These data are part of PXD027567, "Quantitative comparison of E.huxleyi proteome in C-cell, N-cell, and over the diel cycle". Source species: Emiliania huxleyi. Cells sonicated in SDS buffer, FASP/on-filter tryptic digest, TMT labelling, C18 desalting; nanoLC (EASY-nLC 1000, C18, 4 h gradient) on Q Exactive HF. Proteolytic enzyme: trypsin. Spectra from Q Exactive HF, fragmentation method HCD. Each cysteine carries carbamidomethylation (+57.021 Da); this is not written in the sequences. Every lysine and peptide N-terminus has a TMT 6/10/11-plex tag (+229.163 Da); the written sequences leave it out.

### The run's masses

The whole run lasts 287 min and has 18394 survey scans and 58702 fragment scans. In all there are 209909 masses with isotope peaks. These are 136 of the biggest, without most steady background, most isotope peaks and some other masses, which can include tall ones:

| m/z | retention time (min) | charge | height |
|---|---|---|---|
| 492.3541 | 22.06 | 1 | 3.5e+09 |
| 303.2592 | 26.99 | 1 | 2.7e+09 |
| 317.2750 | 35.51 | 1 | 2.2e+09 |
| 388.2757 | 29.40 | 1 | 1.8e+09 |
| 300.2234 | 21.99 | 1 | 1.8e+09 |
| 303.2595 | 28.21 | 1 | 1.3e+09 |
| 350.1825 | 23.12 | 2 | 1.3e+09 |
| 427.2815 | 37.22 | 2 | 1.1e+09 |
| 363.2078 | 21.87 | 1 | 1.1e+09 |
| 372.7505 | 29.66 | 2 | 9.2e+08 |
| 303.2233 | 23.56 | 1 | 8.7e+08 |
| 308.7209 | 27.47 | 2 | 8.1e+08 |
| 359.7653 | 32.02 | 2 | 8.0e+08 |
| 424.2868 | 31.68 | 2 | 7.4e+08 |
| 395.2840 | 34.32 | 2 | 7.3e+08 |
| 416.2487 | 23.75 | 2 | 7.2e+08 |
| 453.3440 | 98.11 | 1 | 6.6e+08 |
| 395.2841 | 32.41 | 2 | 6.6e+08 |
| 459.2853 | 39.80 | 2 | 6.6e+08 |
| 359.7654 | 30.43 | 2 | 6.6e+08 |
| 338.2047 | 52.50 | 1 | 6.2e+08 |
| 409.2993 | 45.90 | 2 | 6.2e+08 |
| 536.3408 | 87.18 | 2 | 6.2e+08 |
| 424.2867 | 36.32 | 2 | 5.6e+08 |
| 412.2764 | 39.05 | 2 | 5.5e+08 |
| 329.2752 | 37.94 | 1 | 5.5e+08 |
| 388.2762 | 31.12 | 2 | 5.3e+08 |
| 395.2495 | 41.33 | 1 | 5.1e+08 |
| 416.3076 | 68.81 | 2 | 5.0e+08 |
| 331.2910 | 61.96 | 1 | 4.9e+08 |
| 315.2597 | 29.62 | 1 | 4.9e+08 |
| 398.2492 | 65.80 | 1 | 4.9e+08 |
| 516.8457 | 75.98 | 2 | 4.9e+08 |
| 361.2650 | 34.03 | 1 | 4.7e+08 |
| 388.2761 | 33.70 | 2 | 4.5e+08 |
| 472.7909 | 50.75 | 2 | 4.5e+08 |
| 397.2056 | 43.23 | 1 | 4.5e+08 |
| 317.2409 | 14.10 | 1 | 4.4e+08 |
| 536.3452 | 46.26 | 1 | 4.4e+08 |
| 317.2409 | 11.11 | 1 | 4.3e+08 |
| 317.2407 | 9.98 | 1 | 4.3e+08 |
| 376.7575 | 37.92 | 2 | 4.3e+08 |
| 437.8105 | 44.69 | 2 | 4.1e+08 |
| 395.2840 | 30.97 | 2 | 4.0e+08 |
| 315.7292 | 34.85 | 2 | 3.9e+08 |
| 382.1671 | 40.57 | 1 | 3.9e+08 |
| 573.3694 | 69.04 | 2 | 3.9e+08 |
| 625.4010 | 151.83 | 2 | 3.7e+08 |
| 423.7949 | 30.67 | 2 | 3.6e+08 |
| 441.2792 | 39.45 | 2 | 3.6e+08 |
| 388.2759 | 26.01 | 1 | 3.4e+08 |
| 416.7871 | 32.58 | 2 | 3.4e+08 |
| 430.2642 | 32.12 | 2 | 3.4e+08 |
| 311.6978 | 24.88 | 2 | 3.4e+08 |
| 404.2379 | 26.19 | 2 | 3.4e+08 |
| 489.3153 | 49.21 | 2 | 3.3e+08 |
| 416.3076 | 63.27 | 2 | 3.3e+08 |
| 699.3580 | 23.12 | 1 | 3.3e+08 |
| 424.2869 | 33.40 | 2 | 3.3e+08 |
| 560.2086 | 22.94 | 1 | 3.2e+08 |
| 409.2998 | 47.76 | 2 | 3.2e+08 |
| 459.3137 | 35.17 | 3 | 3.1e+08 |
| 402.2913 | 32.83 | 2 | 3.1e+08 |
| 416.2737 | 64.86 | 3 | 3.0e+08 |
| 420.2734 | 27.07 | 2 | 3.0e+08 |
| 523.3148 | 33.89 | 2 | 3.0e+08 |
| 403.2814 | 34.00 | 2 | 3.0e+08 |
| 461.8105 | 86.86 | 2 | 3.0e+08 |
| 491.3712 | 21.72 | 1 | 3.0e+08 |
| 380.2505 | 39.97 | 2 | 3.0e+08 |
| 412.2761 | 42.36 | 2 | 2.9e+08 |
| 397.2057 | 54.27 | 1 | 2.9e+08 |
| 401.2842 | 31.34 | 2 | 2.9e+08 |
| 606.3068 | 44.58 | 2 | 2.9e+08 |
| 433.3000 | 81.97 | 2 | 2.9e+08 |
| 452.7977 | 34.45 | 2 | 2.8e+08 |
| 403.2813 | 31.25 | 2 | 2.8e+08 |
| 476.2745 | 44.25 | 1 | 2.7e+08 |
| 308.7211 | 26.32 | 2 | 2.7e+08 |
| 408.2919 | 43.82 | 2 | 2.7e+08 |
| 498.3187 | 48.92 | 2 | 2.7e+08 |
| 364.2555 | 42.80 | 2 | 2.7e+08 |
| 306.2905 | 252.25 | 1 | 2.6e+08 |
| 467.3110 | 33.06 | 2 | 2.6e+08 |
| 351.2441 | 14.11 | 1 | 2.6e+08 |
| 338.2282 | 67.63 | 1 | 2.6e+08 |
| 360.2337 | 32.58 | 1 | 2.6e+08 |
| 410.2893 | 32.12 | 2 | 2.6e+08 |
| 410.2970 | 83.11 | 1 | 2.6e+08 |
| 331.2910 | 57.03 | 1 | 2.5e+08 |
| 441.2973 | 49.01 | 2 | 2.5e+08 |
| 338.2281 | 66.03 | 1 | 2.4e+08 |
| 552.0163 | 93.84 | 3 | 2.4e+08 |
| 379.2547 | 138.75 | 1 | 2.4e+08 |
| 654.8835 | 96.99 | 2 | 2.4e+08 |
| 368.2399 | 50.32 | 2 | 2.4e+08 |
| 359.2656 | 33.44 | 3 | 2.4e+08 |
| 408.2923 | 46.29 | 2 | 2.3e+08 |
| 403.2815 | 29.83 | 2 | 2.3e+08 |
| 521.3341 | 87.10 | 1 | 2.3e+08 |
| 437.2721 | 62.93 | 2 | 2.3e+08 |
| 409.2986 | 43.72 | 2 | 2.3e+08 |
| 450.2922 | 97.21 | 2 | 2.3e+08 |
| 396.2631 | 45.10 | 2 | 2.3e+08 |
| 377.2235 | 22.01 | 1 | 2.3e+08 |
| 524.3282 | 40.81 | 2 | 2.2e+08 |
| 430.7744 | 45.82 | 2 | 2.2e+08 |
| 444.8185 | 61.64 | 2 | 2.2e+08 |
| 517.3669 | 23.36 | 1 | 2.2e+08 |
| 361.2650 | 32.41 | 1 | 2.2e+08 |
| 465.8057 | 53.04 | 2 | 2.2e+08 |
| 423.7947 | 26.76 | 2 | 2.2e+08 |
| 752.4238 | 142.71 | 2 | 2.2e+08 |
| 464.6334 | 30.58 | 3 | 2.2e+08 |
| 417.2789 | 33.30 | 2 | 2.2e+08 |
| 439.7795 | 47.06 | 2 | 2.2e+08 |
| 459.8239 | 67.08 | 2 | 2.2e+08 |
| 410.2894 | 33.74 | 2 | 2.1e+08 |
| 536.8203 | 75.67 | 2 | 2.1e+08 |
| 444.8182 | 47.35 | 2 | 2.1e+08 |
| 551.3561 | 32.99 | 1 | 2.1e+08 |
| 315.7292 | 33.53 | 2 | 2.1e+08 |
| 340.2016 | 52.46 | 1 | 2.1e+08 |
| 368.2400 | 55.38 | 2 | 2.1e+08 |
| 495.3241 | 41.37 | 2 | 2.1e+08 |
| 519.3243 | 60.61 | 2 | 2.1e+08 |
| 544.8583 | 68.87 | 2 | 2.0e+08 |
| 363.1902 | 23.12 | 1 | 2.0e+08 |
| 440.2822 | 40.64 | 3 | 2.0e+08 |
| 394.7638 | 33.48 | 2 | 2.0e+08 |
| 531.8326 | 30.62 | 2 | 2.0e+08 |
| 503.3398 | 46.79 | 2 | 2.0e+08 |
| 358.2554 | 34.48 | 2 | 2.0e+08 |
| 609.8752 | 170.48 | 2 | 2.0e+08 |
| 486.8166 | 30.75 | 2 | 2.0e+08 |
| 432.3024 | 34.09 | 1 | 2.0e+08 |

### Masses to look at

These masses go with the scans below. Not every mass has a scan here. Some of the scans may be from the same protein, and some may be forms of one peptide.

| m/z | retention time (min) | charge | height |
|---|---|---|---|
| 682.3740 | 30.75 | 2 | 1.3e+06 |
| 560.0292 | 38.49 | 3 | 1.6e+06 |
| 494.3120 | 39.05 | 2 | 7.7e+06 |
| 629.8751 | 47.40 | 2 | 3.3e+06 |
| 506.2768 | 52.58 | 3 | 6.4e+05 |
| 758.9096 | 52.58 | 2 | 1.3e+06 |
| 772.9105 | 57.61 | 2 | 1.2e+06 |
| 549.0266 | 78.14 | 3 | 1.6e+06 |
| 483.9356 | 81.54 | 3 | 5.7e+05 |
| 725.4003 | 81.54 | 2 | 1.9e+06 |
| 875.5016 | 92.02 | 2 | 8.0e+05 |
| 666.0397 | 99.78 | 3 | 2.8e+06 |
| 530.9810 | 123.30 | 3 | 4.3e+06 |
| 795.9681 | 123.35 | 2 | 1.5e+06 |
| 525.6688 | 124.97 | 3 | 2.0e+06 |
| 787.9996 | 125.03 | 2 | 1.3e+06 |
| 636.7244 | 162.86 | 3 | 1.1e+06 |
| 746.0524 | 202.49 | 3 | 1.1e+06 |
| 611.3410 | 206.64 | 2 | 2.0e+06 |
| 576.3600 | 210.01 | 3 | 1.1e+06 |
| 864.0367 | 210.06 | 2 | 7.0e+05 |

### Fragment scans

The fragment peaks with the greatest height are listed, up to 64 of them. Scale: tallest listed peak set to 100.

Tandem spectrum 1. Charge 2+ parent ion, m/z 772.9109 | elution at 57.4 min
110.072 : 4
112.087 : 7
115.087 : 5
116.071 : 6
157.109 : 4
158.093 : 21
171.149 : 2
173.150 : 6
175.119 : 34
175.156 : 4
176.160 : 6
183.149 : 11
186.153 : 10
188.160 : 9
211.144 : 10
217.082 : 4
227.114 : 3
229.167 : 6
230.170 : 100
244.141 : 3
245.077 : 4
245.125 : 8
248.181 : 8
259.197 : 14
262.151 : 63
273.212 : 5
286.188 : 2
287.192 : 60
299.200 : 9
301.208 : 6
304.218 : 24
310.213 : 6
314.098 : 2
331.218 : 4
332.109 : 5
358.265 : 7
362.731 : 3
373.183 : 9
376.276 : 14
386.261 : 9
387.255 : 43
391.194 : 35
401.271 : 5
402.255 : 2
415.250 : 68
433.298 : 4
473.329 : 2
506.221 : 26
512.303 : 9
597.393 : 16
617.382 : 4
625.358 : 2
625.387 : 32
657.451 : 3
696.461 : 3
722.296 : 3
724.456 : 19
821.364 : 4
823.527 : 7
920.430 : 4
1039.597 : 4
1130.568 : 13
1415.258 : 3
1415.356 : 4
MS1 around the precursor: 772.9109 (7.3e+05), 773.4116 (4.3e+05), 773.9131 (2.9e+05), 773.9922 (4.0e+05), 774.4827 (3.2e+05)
ID: GQPIVVTDDESR, 0.99
Protein: 3,4-dihydroxy-2-butanone-4-phosphate synthase (EMIHUDRAFT_240699, R1EM54)
Peak assignments:
immonium R-NH3: 112.087
y1-H2O: 157.109
y1-NH3: 158.093
y1: 175.119
PI-CO internal: 183.149
PI internal: 211.144
TD internal: 217.082
intact tag: 230.170
y2-H2O: 244.141
DE internal: 245.077
y2-NH3: 245.125
a1: 259.197
y2: 262.151
b1: 287.192
PIV internal: 310.213
TDD-H2O internal: 314.098
TDD internal: 332.109
y3-H2O: 373.183
a2: 387.255
y3: 391.194
b2: 415.250
y4: 506.221
b3: 512.303
a4: 597.393
PIVVTD internal: 625.358
b4: 625.387
a5: 696.461
y6: 722.296
b5: 724.456
y7: 821.364
b6: 823.527
y8: 920.430
b8: 1039.597
y10: 1130.568

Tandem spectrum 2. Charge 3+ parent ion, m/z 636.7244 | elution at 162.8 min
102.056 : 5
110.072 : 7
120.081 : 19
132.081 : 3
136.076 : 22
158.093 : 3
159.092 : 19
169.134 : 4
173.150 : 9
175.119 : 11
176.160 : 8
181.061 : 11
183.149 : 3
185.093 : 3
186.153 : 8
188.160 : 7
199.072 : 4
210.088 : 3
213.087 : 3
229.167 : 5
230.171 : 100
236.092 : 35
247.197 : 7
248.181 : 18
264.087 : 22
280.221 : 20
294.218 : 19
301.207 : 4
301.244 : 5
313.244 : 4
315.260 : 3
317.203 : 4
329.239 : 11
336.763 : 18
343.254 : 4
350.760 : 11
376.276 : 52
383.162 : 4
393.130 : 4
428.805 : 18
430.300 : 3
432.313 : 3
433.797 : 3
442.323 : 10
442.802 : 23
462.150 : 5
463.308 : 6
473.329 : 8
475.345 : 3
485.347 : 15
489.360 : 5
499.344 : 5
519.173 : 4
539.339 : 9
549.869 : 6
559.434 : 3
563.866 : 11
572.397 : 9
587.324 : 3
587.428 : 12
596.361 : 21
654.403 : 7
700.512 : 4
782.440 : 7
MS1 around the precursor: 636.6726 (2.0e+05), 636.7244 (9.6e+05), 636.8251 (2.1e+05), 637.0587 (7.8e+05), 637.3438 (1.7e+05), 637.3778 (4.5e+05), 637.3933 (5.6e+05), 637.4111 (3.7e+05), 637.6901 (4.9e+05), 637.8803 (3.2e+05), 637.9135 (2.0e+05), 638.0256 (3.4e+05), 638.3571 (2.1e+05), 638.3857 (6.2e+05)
ID: KLPSLEWGYK, 0.99
Protein: Uncharacterized protein (EMIHUDRAFT_311445, R1FZB5)
Peak assignments:
immonium E: 102.056
immonium Y: 136.076
immonium W: 159.092
intact tag: 230.171
b1++: 294.218
b2++: 350.760
y1: 376.276
b4-H2O++: 433.797
b4++: 442.802
b5++: 499.344
y2: 539.339
a1: 559.434
b6++: 563.866
b1: 587.428
y3: 596.361
b2: 700.512
y4: 782.440

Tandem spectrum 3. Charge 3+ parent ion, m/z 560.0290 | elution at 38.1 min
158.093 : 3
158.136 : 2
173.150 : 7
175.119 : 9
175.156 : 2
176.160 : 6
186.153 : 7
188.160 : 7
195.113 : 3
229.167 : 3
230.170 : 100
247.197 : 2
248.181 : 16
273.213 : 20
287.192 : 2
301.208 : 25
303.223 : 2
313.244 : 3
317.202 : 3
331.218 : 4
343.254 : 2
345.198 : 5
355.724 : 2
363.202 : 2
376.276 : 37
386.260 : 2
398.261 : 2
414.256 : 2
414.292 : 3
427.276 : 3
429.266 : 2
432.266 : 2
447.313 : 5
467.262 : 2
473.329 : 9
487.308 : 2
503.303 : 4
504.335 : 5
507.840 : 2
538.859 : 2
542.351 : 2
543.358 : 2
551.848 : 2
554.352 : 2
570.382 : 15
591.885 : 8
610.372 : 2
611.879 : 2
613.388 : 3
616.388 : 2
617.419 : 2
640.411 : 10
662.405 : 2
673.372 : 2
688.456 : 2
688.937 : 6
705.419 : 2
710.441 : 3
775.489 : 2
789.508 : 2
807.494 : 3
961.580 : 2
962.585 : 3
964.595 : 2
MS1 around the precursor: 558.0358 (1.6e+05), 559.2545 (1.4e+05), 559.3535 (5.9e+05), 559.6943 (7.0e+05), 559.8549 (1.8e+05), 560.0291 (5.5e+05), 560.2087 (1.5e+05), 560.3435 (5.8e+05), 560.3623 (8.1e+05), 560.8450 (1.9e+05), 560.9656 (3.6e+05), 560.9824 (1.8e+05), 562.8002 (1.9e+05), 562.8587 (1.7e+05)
ID: APPPASKPPK as its M+1 isotope, 0.99
Protein: Uncharacterized protein (EMIHUDRAFT_370468, R1C1Y3)
Peak assignments:
intact tag: 230.170
a1: 273.213
b1: 301.208
PPPA internal: 363.202
y1: 376.276
b2: 398.261
y8+++: 427.276
y2: 473.329
y5++: 507.840
SKP internal: 542.351
y6++: 543.358
b7++: 554.352
y3: 570.382
y7++: 591.885
PASK internal: 613.388
y8++: 640.411
y9++: 688.937
PPASK internal: 710.441
PPPASK internal: 807.494

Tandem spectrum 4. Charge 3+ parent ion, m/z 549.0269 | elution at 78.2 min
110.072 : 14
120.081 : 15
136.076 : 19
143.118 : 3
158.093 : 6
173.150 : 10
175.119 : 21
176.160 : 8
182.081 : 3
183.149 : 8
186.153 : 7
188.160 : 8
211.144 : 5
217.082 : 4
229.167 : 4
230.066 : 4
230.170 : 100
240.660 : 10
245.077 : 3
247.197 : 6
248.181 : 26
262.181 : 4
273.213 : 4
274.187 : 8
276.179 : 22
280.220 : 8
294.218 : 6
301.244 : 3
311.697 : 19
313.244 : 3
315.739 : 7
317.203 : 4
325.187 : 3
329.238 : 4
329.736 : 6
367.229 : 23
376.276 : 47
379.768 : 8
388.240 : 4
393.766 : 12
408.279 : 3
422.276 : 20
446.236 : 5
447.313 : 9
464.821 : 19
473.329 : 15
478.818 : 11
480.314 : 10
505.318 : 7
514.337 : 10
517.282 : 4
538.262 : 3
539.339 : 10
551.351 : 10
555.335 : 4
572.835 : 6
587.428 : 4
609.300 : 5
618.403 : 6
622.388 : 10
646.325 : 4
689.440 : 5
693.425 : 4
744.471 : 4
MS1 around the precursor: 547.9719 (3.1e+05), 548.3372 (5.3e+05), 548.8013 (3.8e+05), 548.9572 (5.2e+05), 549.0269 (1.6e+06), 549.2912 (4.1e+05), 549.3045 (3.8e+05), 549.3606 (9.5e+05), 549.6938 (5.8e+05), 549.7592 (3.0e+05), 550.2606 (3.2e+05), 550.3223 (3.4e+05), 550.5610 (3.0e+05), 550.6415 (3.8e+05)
ID: KAQGLALEK, 0.99
Protein: ASCH domain-containing protein (EHUX00137_LOCUS30283, A0A7S3T2D2)
Peak assignments:
intact tag: 230.170
b1++: 294.218
b2++: 329.736
y1: 376.276
b3++: 393.766
b4++: 422.276
b5++: 478.818
y2: 505.318
b6++: 514.337
b1: 587.428
y3: 618.403
y4: 689.440

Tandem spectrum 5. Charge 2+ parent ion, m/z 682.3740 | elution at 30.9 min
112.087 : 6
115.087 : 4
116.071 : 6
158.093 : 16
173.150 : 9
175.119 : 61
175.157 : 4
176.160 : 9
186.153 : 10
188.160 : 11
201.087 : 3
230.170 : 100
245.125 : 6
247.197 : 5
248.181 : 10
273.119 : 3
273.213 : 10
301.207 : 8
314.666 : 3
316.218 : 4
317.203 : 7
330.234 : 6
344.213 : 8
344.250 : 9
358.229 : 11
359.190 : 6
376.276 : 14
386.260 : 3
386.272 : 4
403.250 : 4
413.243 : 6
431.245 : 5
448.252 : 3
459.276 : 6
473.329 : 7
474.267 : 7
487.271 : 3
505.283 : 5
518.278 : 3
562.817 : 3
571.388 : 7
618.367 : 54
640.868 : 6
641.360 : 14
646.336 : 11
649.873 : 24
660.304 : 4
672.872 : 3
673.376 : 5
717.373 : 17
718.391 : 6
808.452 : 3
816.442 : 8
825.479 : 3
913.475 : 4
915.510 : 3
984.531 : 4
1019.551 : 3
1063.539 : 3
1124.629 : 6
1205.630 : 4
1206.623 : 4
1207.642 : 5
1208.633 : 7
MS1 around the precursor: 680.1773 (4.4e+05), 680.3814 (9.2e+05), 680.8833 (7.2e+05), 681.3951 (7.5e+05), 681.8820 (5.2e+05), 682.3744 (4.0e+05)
ID: AGTTTGISAAER, 0.90
Protein: 3,4-dihydroxy-2-butanone-4-phosphate synthase (EMIHUDRAFT_240699, R1EM54)
Peak assignments:
immonium R-NH3: 112.087
y1-NH3: 158.093
y1: 175.119
intact tag: 230.170
a1: 273.213
b1: 301.207
a2: 330.234
b2: 358.229
TGIS internal: 359.190
b3: 459.276
b6: 718.391
y11: 1063.539

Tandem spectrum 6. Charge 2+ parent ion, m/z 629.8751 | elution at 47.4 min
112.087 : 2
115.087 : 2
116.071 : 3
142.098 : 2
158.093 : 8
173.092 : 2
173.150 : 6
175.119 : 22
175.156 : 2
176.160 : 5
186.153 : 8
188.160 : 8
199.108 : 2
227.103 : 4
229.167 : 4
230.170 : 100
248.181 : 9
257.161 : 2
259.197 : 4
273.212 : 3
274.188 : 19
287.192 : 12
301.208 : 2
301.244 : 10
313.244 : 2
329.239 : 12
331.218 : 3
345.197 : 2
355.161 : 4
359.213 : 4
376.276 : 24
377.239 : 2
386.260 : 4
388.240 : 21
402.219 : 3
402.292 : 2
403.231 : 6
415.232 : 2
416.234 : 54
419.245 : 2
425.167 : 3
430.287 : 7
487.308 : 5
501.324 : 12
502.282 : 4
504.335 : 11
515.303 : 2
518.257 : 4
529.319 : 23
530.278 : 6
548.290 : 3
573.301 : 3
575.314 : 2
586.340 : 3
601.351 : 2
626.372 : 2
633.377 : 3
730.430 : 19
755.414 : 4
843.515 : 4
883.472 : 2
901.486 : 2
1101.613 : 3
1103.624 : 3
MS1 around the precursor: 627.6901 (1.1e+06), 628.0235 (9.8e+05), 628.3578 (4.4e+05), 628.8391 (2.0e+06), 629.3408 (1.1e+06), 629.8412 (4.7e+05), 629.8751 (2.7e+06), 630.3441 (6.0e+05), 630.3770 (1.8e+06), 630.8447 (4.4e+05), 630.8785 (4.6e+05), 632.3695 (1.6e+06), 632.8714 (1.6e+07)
ID: GELPEQK, 0.99
Protein: Uncharacterized protein (EMIHUDRAFT_311445, R1FZB5)
Peak assignments:
intact tag: 230.170
a1: 259.197
b1: 287.192
PEQ internal: 355.161
y1: 376.276
a2: 388.240
b2: 416.234
y2-NH3: 487.308
a3: 501.324
y2: 504.335
b3: 529.319
b4: 626.372
y3: 633.377
y4: 730.430
b5: 755.414
y5: 843.515
b6: 883.472

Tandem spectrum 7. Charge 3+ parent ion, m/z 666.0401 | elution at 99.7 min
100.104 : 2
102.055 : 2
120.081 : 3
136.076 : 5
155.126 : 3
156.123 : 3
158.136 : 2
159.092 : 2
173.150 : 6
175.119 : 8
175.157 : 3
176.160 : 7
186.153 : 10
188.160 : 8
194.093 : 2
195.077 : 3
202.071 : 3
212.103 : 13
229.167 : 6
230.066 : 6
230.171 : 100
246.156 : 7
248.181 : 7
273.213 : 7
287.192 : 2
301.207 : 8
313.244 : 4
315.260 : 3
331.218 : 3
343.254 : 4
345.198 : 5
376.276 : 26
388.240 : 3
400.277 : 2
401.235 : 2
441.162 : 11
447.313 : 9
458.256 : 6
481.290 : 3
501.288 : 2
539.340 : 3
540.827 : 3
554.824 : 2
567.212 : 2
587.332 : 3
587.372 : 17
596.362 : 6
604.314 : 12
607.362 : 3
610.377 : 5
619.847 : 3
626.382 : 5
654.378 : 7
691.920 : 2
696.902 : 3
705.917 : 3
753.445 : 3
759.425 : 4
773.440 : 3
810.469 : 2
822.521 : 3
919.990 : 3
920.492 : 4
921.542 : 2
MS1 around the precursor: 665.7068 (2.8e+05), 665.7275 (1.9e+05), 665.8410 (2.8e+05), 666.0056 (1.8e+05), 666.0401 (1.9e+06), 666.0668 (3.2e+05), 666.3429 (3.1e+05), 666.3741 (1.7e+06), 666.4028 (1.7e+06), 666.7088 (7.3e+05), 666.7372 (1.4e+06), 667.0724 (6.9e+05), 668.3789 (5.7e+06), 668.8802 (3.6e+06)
ID: ASTDKFEYGYK, 0.99
Protein: Uncharacterized protein (EMIHUDRAFT_370468, R1C1Y3)
Peak assignments:
immonium E: 102.055
immonium F: 120.081
immonium Y: 136.076
intact tag: 230.171
a1: 273.213
b1: 301.207
y1: 376.276
b2: 388.240
b5++: 481.290
y2: 539.340
b6++: 554.824
y3: 596.362
b4: 604.314
y7++: 696.902
y4: 759.425

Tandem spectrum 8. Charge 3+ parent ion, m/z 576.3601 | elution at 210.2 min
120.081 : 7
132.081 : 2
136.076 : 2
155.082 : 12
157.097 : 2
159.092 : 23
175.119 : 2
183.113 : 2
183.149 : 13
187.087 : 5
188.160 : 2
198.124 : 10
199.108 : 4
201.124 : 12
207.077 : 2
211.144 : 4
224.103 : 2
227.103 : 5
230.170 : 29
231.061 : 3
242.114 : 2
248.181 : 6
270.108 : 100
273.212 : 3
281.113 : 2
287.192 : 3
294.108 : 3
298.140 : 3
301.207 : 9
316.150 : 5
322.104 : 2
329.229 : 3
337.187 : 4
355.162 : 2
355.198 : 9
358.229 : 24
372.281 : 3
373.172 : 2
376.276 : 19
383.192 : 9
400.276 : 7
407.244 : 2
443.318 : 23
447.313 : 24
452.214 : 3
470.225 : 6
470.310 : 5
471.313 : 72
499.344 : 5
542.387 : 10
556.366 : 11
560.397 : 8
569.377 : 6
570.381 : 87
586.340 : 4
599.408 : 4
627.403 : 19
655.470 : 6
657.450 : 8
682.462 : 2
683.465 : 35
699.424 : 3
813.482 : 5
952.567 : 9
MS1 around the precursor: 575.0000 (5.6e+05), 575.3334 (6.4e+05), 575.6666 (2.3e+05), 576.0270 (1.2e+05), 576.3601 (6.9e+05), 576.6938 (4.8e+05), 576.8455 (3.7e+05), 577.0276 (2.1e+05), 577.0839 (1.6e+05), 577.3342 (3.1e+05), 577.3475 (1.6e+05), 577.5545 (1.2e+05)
ID: GLVGAWLGSPLAK, 0.99
Protein: Uncharacterized protein (EMIHUDRAFT_311445, R1FZB5)
Peak assignments:
immonium W: 159.092
intact tag: 230.170
b1: 287.192
y4++: 329.229
a2: 372.281
y1: 376.276
b2: 400.276
y2: 447.313
b3: 499.344
y3-H2O: 542.387
b4: 556.366
y3: 560.397
a5: 599.408
b5: 627.403
y4: 657.450
b6: 813.482

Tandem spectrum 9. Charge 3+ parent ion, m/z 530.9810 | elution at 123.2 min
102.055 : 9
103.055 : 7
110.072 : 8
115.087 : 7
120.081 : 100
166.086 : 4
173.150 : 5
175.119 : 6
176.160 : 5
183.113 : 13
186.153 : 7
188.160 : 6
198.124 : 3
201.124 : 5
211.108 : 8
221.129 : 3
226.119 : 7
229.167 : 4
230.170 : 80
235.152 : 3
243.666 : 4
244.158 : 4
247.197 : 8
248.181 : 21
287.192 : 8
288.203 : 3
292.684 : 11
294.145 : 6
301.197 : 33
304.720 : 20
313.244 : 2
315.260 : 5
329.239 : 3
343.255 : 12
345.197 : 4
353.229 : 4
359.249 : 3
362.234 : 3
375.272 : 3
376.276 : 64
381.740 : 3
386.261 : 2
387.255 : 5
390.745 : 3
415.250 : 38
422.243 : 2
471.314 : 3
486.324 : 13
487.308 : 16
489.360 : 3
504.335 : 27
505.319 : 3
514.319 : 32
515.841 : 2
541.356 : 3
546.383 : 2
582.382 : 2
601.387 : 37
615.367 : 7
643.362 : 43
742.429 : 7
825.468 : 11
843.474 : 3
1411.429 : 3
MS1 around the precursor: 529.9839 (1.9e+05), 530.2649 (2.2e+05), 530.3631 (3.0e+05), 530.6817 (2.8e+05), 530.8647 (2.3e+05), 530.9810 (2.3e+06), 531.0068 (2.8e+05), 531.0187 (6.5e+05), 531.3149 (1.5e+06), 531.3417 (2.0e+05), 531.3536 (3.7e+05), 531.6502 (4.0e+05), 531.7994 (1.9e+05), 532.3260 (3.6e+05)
ID: GQVEVTFPQK, 0.99
Protein: 2Fe-2S ferredoxin-type domain-containing protein (EHUX00137_LOCUS21214, A0A7S3SI00)
Peak assignments:
immonium E: 102.055
immonium F: 120.081
VT-H2O internal: 183.113
PQ-CO internal: 198.124
VT internal: 201.124
PQ internal: 226.119
intact tag: 230.170
y2-NH3++: 244.158
b1: 287.192
y3-NH3++: 292.684
y3++: 301.197
y1-NH3: 359.249
y1: 376.276
a2: 387.255
b2: 415.250
a3: 486.324
y2-NH3: 487.308
y2: 504.335
b3: 514.319
y3: 601.387
a4: 615.367
b4: 643.362
b5: 742.429
b6-H2O: 825.468
b6: 843.474

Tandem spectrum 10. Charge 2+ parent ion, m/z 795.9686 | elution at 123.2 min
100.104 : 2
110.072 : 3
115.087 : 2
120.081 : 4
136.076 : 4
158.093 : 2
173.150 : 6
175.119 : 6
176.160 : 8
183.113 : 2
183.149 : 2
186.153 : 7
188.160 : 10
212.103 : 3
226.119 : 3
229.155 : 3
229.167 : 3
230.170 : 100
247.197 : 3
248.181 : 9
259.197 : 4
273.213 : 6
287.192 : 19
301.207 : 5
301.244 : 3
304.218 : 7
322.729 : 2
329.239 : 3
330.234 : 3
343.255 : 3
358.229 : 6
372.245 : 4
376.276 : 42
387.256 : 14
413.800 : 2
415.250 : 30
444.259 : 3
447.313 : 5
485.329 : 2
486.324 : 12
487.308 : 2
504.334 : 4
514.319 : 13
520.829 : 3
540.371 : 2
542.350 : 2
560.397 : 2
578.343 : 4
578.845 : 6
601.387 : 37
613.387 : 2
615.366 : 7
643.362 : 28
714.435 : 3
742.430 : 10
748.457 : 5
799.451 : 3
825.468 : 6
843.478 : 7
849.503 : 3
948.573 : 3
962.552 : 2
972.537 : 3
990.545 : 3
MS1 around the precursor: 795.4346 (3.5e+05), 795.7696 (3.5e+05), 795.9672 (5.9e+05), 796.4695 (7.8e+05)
The same neutral mass as scan 9, in a different charge state and at about the same time. Shared peaks include that scan's b2, b3, b4, b5, b6, y1, y2 and y3.
ID: GQVEVTFPQK, 0.99
Protein: 2Fe-2S ferredoxin-type domain-containing protein (EHUX00137_LOCUS21214, A0A7S3SI00)
Peak assignments:
immonium F: 120.081
PQ internal: 226.119
intact tag: 230.170
a1: 259.197
b1: 287.192
y1: 376.276
a2: 387.256
b2: 415.250
a3: 486.324
y2-NH3: 487.308
y2: 504.334
b3: 514.319
y3: 601.387
a4: 615.366
b4: 643.362
a5: 714.435
b5: 742.430
y4: 748.457
b6-H2O: 825.468
b6: 843.478
y5: 849.503
y6: 948.573
a7: 962.552
b7-H2O: 972.537
b7: 990.545

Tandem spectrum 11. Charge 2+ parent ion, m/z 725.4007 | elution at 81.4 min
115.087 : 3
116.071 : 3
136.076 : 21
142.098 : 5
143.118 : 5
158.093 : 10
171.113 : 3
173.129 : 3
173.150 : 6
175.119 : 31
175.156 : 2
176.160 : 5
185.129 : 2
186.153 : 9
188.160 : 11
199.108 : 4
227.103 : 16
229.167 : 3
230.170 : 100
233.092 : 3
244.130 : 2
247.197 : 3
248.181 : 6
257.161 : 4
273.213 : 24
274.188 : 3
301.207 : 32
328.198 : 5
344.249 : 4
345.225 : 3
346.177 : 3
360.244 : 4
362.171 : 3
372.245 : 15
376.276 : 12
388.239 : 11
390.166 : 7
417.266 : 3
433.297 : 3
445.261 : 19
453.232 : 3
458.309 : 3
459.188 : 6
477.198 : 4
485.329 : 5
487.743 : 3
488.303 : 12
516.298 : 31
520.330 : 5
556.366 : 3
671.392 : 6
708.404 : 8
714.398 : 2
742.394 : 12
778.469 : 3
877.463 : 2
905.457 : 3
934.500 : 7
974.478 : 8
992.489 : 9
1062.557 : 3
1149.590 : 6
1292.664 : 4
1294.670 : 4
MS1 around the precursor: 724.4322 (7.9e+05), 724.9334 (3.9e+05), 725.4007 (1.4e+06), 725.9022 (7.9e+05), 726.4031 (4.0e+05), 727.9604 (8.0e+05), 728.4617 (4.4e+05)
ID: ASGAPEYSIAVR, 0.99
Protein: Uncharacterized protein (EMIHUDRAFT_370468, R1C1Y3)
Peak assignments:
immonium Y: 136.076
AV-CO internal: 143.118
y1-NH3: 158.093
AV internal: 171.113
y1: 175.119
IA internal: 185.129
PE-CO internal: 199.108
PE internal: 227.103
intact tag: 230.170
y2-NH3: 257.161
a1: 273.213
y2: 274.188
b1: 301.207
y3-NH3: 328.198
y3: 345.225
a2: 360.244
b2: 388.239
PEY internal: 390.166
a3: 417.266
b3: 445.261
y4: 458.309
PEYS internal: 477.198
a4: 488.303
b4: 516.298
y6: 708.404
a6: 714.398
b6: 742.394
a7: 877.463
b7: 905.457
y8: 934.500
b8-H2O: 974.478
b8: 992.489
y10: 1062.557
y11: 1149.590
Probably mixed in: AALADASVSGK/2 at m/z 724.43, with b2 372.245, y1 376.276, y2 433.297, b3 485.329, y3 520.330, b4 556.366, b5 671.392

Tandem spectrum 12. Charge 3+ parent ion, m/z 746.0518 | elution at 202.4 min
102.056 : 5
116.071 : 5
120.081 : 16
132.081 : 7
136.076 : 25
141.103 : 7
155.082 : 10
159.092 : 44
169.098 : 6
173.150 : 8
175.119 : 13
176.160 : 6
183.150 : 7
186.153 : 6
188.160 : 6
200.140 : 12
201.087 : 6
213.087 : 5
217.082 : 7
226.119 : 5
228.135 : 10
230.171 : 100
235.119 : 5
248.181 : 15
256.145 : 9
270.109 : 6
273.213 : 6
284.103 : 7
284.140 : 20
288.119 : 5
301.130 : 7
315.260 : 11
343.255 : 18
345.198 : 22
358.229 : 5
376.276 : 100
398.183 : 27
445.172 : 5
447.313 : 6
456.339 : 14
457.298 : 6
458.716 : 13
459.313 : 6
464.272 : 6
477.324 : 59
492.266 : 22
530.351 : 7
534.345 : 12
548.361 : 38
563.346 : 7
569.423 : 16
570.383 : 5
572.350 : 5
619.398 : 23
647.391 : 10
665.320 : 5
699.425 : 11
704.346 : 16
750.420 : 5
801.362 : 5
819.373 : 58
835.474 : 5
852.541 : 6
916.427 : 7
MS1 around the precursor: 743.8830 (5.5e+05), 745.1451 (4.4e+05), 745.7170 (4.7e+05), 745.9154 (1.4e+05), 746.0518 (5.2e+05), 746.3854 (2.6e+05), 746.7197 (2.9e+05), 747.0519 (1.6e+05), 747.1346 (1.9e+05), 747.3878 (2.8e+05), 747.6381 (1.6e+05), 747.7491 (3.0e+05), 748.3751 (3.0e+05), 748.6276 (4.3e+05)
ID: DFPDDPWNIASEAATK as its M+1 isotope, 0.99
Protein: Uncharacterized protein (EMIHUDRAFT_370468, R1C1Y3)
Peak assignments:
immonium E: 102.056
immonium F: 120.081
immonium W: 159.092
NI-CO internal: 200.140
EA internal: 201.087
PD internal: 213.087
SE internal: 217.082
NI internal: 228.135
intact tag: 230.171
PW-CO internal: 256.145
ASE-H2O internal: 270.109
PW internal: 284.140
ASE internal: 288.119
WN internal: 301.130
b1: 345.198
y1: 376.276
PWN internal: 398.183
y2-H2O: 459.313
a2: 464.272
y2: 477.324
b2: 492.266
y3-H2O: 530.351
y3: 548.361
y4: 619.398
b4: 704.346
b5-H2O: 801.362
b5: 819.373
y6: 835.474
b6: 916.427

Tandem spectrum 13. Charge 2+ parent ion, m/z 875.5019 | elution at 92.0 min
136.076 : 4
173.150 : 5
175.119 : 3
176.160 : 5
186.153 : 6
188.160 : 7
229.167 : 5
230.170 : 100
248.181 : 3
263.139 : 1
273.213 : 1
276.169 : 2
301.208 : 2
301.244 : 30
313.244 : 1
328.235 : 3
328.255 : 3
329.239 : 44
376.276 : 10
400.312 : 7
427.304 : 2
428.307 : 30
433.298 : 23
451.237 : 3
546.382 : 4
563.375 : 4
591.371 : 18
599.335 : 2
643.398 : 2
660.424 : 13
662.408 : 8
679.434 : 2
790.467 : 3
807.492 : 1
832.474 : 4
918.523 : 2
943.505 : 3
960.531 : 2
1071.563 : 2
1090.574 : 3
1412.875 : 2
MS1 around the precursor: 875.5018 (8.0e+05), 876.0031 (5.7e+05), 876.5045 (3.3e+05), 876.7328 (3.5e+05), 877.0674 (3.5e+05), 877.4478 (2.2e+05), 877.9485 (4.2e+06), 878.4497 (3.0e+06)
ID: VVYAQQGDNIGK, 0.99
Protein: 2Fe-2S ferredoxin-type domain-containing protein (EHUX00137_LOCUS21214, A0A7S3SI00)
Peak assignments:
immonium Y: 136.076
intact tag: 230.170
VY internal: 263.139
a1: 301.244
b1: 329.239
y1: 376.276
a2: 400.312
b2: 428.307
y2: 433.298
y3: 546.382
a3: 563.375
b3: 591.371
y4-NH3: 643.398
y4: 660.424
b4: 662.408
b5: 790.467
y6: 832.474
b6: 918.523
y7-NH3: 943.505
y7: 960.531
y8-NH3: 1071.563
b8: 1090.574

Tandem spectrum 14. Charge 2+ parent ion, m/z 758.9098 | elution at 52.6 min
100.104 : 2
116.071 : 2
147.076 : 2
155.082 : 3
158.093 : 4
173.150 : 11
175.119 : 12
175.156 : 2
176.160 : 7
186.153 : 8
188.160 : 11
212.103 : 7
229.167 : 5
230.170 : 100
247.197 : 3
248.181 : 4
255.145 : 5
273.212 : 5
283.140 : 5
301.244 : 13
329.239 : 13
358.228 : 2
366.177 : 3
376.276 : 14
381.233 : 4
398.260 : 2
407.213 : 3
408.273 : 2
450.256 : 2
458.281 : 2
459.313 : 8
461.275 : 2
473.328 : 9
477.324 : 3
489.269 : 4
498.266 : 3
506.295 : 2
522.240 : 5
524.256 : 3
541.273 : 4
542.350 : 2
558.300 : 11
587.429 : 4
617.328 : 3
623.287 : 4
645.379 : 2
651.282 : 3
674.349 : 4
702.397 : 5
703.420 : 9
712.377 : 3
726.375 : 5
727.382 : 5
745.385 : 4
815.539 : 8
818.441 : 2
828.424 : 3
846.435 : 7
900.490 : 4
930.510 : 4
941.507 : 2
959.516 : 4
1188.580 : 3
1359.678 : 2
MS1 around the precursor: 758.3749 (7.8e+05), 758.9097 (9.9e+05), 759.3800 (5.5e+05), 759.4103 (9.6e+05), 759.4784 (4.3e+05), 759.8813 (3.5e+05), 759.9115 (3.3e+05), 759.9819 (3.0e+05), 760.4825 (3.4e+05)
ID: VCQGATIPGGATR, 0.99
Protein: 2Fe-2S ferredoxin-type domain-containing protein (EHUX00137_LOCUS21214, A0A7S3SI00)
Peak assignments:
y1-NH3: 158.093
y1: 175.119
PGG internal: 212.103
intact tag: 230.170
PGGA internal: 283.140
a1: 301.244
b1: 329.239
a2: 461.275
b2: 489.269
y6-NH3: 541.273
y6: 558.300
b3: 617.328
b4: 674.349
b5-H2O: 727.382
b5: 745.385
a6: 818.441
b6-H2O: 828.424
b6: 846.435
y10: 900.490
b7-H2O: 941.507
b7: 959.516
y12: 1188.580

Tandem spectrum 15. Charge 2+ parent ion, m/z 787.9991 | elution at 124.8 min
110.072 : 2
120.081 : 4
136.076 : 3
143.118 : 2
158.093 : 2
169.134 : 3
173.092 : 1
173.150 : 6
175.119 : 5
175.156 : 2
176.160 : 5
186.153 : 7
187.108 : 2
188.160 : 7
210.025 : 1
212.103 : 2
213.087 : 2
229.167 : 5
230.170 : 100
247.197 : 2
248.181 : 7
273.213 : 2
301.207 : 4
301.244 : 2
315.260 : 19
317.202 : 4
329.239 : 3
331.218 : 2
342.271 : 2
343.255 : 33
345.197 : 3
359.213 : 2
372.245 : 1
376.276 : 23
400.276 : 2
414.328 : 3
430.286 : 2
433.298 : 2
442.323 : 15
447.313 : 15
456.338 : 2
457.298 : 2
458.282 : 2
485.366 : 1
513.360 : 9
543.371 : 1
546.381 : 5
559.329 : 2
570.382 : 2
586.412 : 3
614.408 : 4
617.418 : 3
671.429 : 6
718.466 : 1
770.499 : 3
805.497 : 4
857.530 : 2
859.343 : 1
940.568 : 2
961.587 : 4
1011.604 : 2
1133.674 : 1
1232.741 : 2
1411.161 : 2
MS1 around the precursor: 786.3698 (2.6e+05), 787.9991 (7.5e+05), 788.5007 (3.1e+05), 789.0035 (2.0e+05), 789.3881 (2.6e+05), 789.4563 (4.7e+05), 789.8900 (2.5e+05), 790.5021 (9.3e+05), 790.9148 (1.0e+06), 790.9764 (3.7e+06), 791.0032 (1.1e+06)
ID: IVATGVSTAVAK, 0.99
Protein: Uncharacterized protein (EMIHUDRAFT_311445, R1FZB5)
Peak assignments:
AT internal: 173.092
VS internal: 187.108
intact tag: 230.170
a1: 315.260
b1: 343.255
y1: 376.276
a2: 414.328
y2-NH3: 430.286
b2: 442.323
y2: 447.313
a3: 485.366
b3: 513.360
y3: 546.381
a4: 586.412
b4: 614.408
y4: 617.418
b5: 671.429
y5: 718.466
b6: 770.499
y6: 805.497
b7: 857.530
b8-H2O: 940.568
y8: 961.587
b9-H2O: 1011.604
y10: 1133.674
y11: 1232.741

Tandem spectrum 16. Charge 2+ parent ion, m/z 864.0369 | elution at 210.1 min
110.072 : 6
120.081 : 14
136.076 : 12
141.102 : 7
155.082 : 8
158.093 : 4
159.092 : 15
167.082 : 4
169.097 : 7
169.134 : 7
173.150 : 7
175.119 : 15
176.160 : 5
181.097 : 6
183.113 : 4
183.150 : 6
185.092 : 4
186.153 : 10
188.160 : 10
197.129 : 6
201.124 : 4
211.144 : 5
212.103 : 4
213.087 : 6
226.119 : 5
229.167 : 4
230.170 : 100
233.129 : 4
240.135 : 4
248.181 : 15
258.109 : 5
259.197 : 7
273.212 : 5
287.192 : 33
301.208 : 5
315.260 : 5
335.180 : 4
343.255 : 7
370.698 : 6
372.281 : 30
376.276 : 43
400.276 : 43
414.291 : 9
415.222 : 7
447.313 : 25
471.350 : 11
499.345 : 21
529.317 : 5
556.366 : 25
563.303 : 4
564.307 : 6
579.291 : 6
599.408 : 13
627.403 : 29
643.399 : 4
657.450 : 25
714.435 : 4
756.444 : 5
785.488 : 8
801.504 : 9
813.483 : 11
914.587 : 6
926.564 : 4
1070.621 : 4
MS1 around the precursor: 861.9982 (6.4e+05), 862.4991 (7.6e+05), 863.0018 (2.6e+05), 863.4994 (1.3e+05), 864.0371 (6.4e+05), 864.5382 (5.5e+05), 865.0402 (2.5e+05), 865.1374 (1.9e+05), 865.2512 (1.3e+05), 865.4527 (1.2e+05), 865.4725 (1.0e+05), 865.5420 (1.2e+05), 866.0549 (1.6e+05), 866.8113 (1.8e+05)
Same neutral mass as scan 8, in a different charge state and at about the same time. Shared peaks include scan 8's b2, b3, b4, b5, b6, y1, y2 and y4.
ID: GLVGAWLGSPLAK, 0.99
Protein: Uncharacterized protein (EMIHUDRAFT_311445, R1FZB5)
Peak assignments:
immonium W: 159.092
SP-H2O internal: 167.082
PL-CO internal: 183.150
SP internal: 185.092
PL internal: 211.144
intact tag: 230.170
a1: 259.197
b1: 287.192
a2: 372.281
y1: 376.276
b2: 400.276
y2: 447.313
a3: 471.350
b3: 499.345
b4: 556.366
a5: 599.408
b5: 627.403
y4: 657.450
a6: 785.488
y6: 801.504
b6: 813.483
y7: 914.587
b7: 926.564
b9: 1070.621

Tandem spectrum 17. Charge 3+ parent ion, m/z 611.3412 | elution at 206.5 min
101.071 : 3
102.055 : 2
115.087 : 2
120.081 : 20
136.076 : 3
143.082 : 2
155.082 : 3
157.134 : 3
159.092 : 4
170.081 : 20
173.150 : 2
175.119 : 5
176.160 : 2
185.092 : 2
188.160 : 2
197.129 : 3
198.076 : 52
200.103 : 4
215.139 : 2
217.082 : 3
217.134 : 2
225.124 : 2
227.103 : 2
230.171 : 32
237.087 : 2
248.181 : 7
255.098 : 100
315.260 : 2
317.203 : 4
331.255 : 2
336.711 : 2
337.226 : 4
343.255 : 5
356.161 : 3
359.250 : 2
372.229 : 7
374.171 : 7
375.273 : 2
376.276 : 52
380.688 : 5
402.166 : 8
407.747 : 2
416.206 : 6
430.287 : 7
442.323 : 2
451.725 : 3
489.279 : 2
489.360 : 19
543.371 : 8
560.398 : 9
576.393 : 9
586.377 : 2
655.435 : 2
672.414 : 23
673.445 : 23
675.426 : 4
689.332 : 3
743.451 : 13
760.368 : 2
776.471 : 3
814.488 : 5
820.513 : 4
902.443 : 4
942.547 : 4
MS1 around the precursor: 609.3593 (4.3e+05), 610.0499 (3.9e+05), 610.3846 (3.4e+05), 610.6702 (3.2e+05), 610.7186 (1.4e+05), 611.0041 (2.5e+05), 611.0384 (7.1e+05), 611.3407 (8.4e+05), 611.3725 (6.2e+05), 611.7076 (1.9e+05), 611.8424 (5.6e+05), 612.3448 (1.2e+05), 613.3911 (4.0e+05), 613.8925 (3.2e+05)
ID: unassigned

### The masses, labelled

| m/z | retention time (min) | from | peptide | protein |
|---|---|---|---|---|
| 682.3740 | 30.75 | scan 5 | AGTTTGISAAER | 3,4-dihydroxy-2-butanone-4-phosphate synthase (R1EM54) |
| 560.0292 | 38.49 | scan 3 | APPPASKPPK as its M+1 isotope | Uncharacterized protein (R1C1Y3) |
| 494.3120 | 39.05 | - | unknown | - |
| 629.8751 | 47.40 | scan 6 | GELPEQK | Uncharacterized protein (R1FZB5) |
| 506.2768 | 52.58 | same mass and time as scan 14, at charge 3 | VCQGATIPGGATR | 2Fe-2S ferredoxin-type domain-containing protein (A0A7S3SI00) |
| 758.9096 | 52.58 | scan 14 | VCQGATIPGGATR | 2Fe-2S ferredoxin-type domain-containing protein (A0A7S3SI00) |
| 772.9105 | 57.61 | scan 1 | GQPIVVTDDESR | 3,4-dihydroxy-2-butanone-4-phosphate synthase (R1EM54) |
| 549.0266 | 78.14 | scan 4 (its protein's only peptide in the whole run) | KAQGLALEK | ASCH domain-containing protein (A0A7S3T2D2) (rests on one peptide) |
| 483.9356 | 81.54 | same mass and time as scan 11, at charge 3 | ASGAPEYSIAVR | Uncharacterized protein (R1C1Y3) |
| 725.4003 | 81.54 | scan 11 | ASGAPEYSIAVR | Uncharacterized protein (R1C1Y3) |
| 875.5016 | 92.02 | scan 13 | VVYAQQGDNIGK | 2Fe-2S ferredoxin-type domain-containing protein (A0A7S3SI00) |
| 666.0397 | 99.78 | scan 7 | ASTDKFEYGYK | Uncharacterized protein (R1C1Y3) |
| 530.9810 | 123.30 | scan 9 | GQVEVTFPQK | 2Fe-2S ferredoxin-type domain-containing protein (A0A7S3SI00) |
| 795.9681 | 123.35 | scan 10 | GQVEVTFPQK | 2Fe-2S ferredoxin-type domain-containing protein (A0A7S3SI00) |
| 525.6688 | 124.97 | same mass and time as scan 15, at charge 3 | IVATGVSTAVAK | Uncharacterized protein (R1FZB5) |
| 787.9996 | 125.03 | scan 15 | IVATGVSTAVAK | Uncharacterized protein (R1FZB5) |
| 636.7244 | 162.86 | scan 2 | KLPSLEWGYK | Uncharacterized protein (R1FZB5) |
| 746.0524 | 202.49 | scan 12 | DFPDDPWNIASEAATK as its M+1 isotope | Uncharacterized protein (R1C1Y3) |
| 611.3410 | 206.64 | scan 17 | unknown | - |
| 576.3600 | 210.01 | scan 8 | GLVGAWLGSPLAK | Uncharacterized protein (R1FZB5) |
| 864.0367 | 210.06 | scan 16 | GLVGAWLGSPLAK | Uncharacterized protein (R1FZB5) |

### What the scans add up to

- Scans 1 and 5: 2 peptides of 3,4-dihydroxy-2-butanone-4-phosphate synthase (EMIHUDRAFT_240699, R1EM54). These scans cover residues 52-63 and 129-140 of its 206 residues.
- Scans 2, 6, 8, 15 and 16: 4 peptides of Uncharacterized protein (EMIHUDRAFT_311445, R1FZB5). These scans cover residues 104-116 and 151-179 of its 208 residues.
- Scans 3, 7, 11 and 12: 4 peptides of Uncharacterized protein (EMIHUDRAFT_370468, R1C1Y3). These scans cover residues 9-18, 48-59, 112-122 and 125-140 of its 160 residues.
- Scans 9, 10, 13 and 14: 3 peptides of 2Fe-2S ferredoxin-type domain-containing protein (EHUX00137_LOCUS21214, A0A7S3SI00). These scans cover residues 82-91, 95-106 and 139-151 of its 160 residues.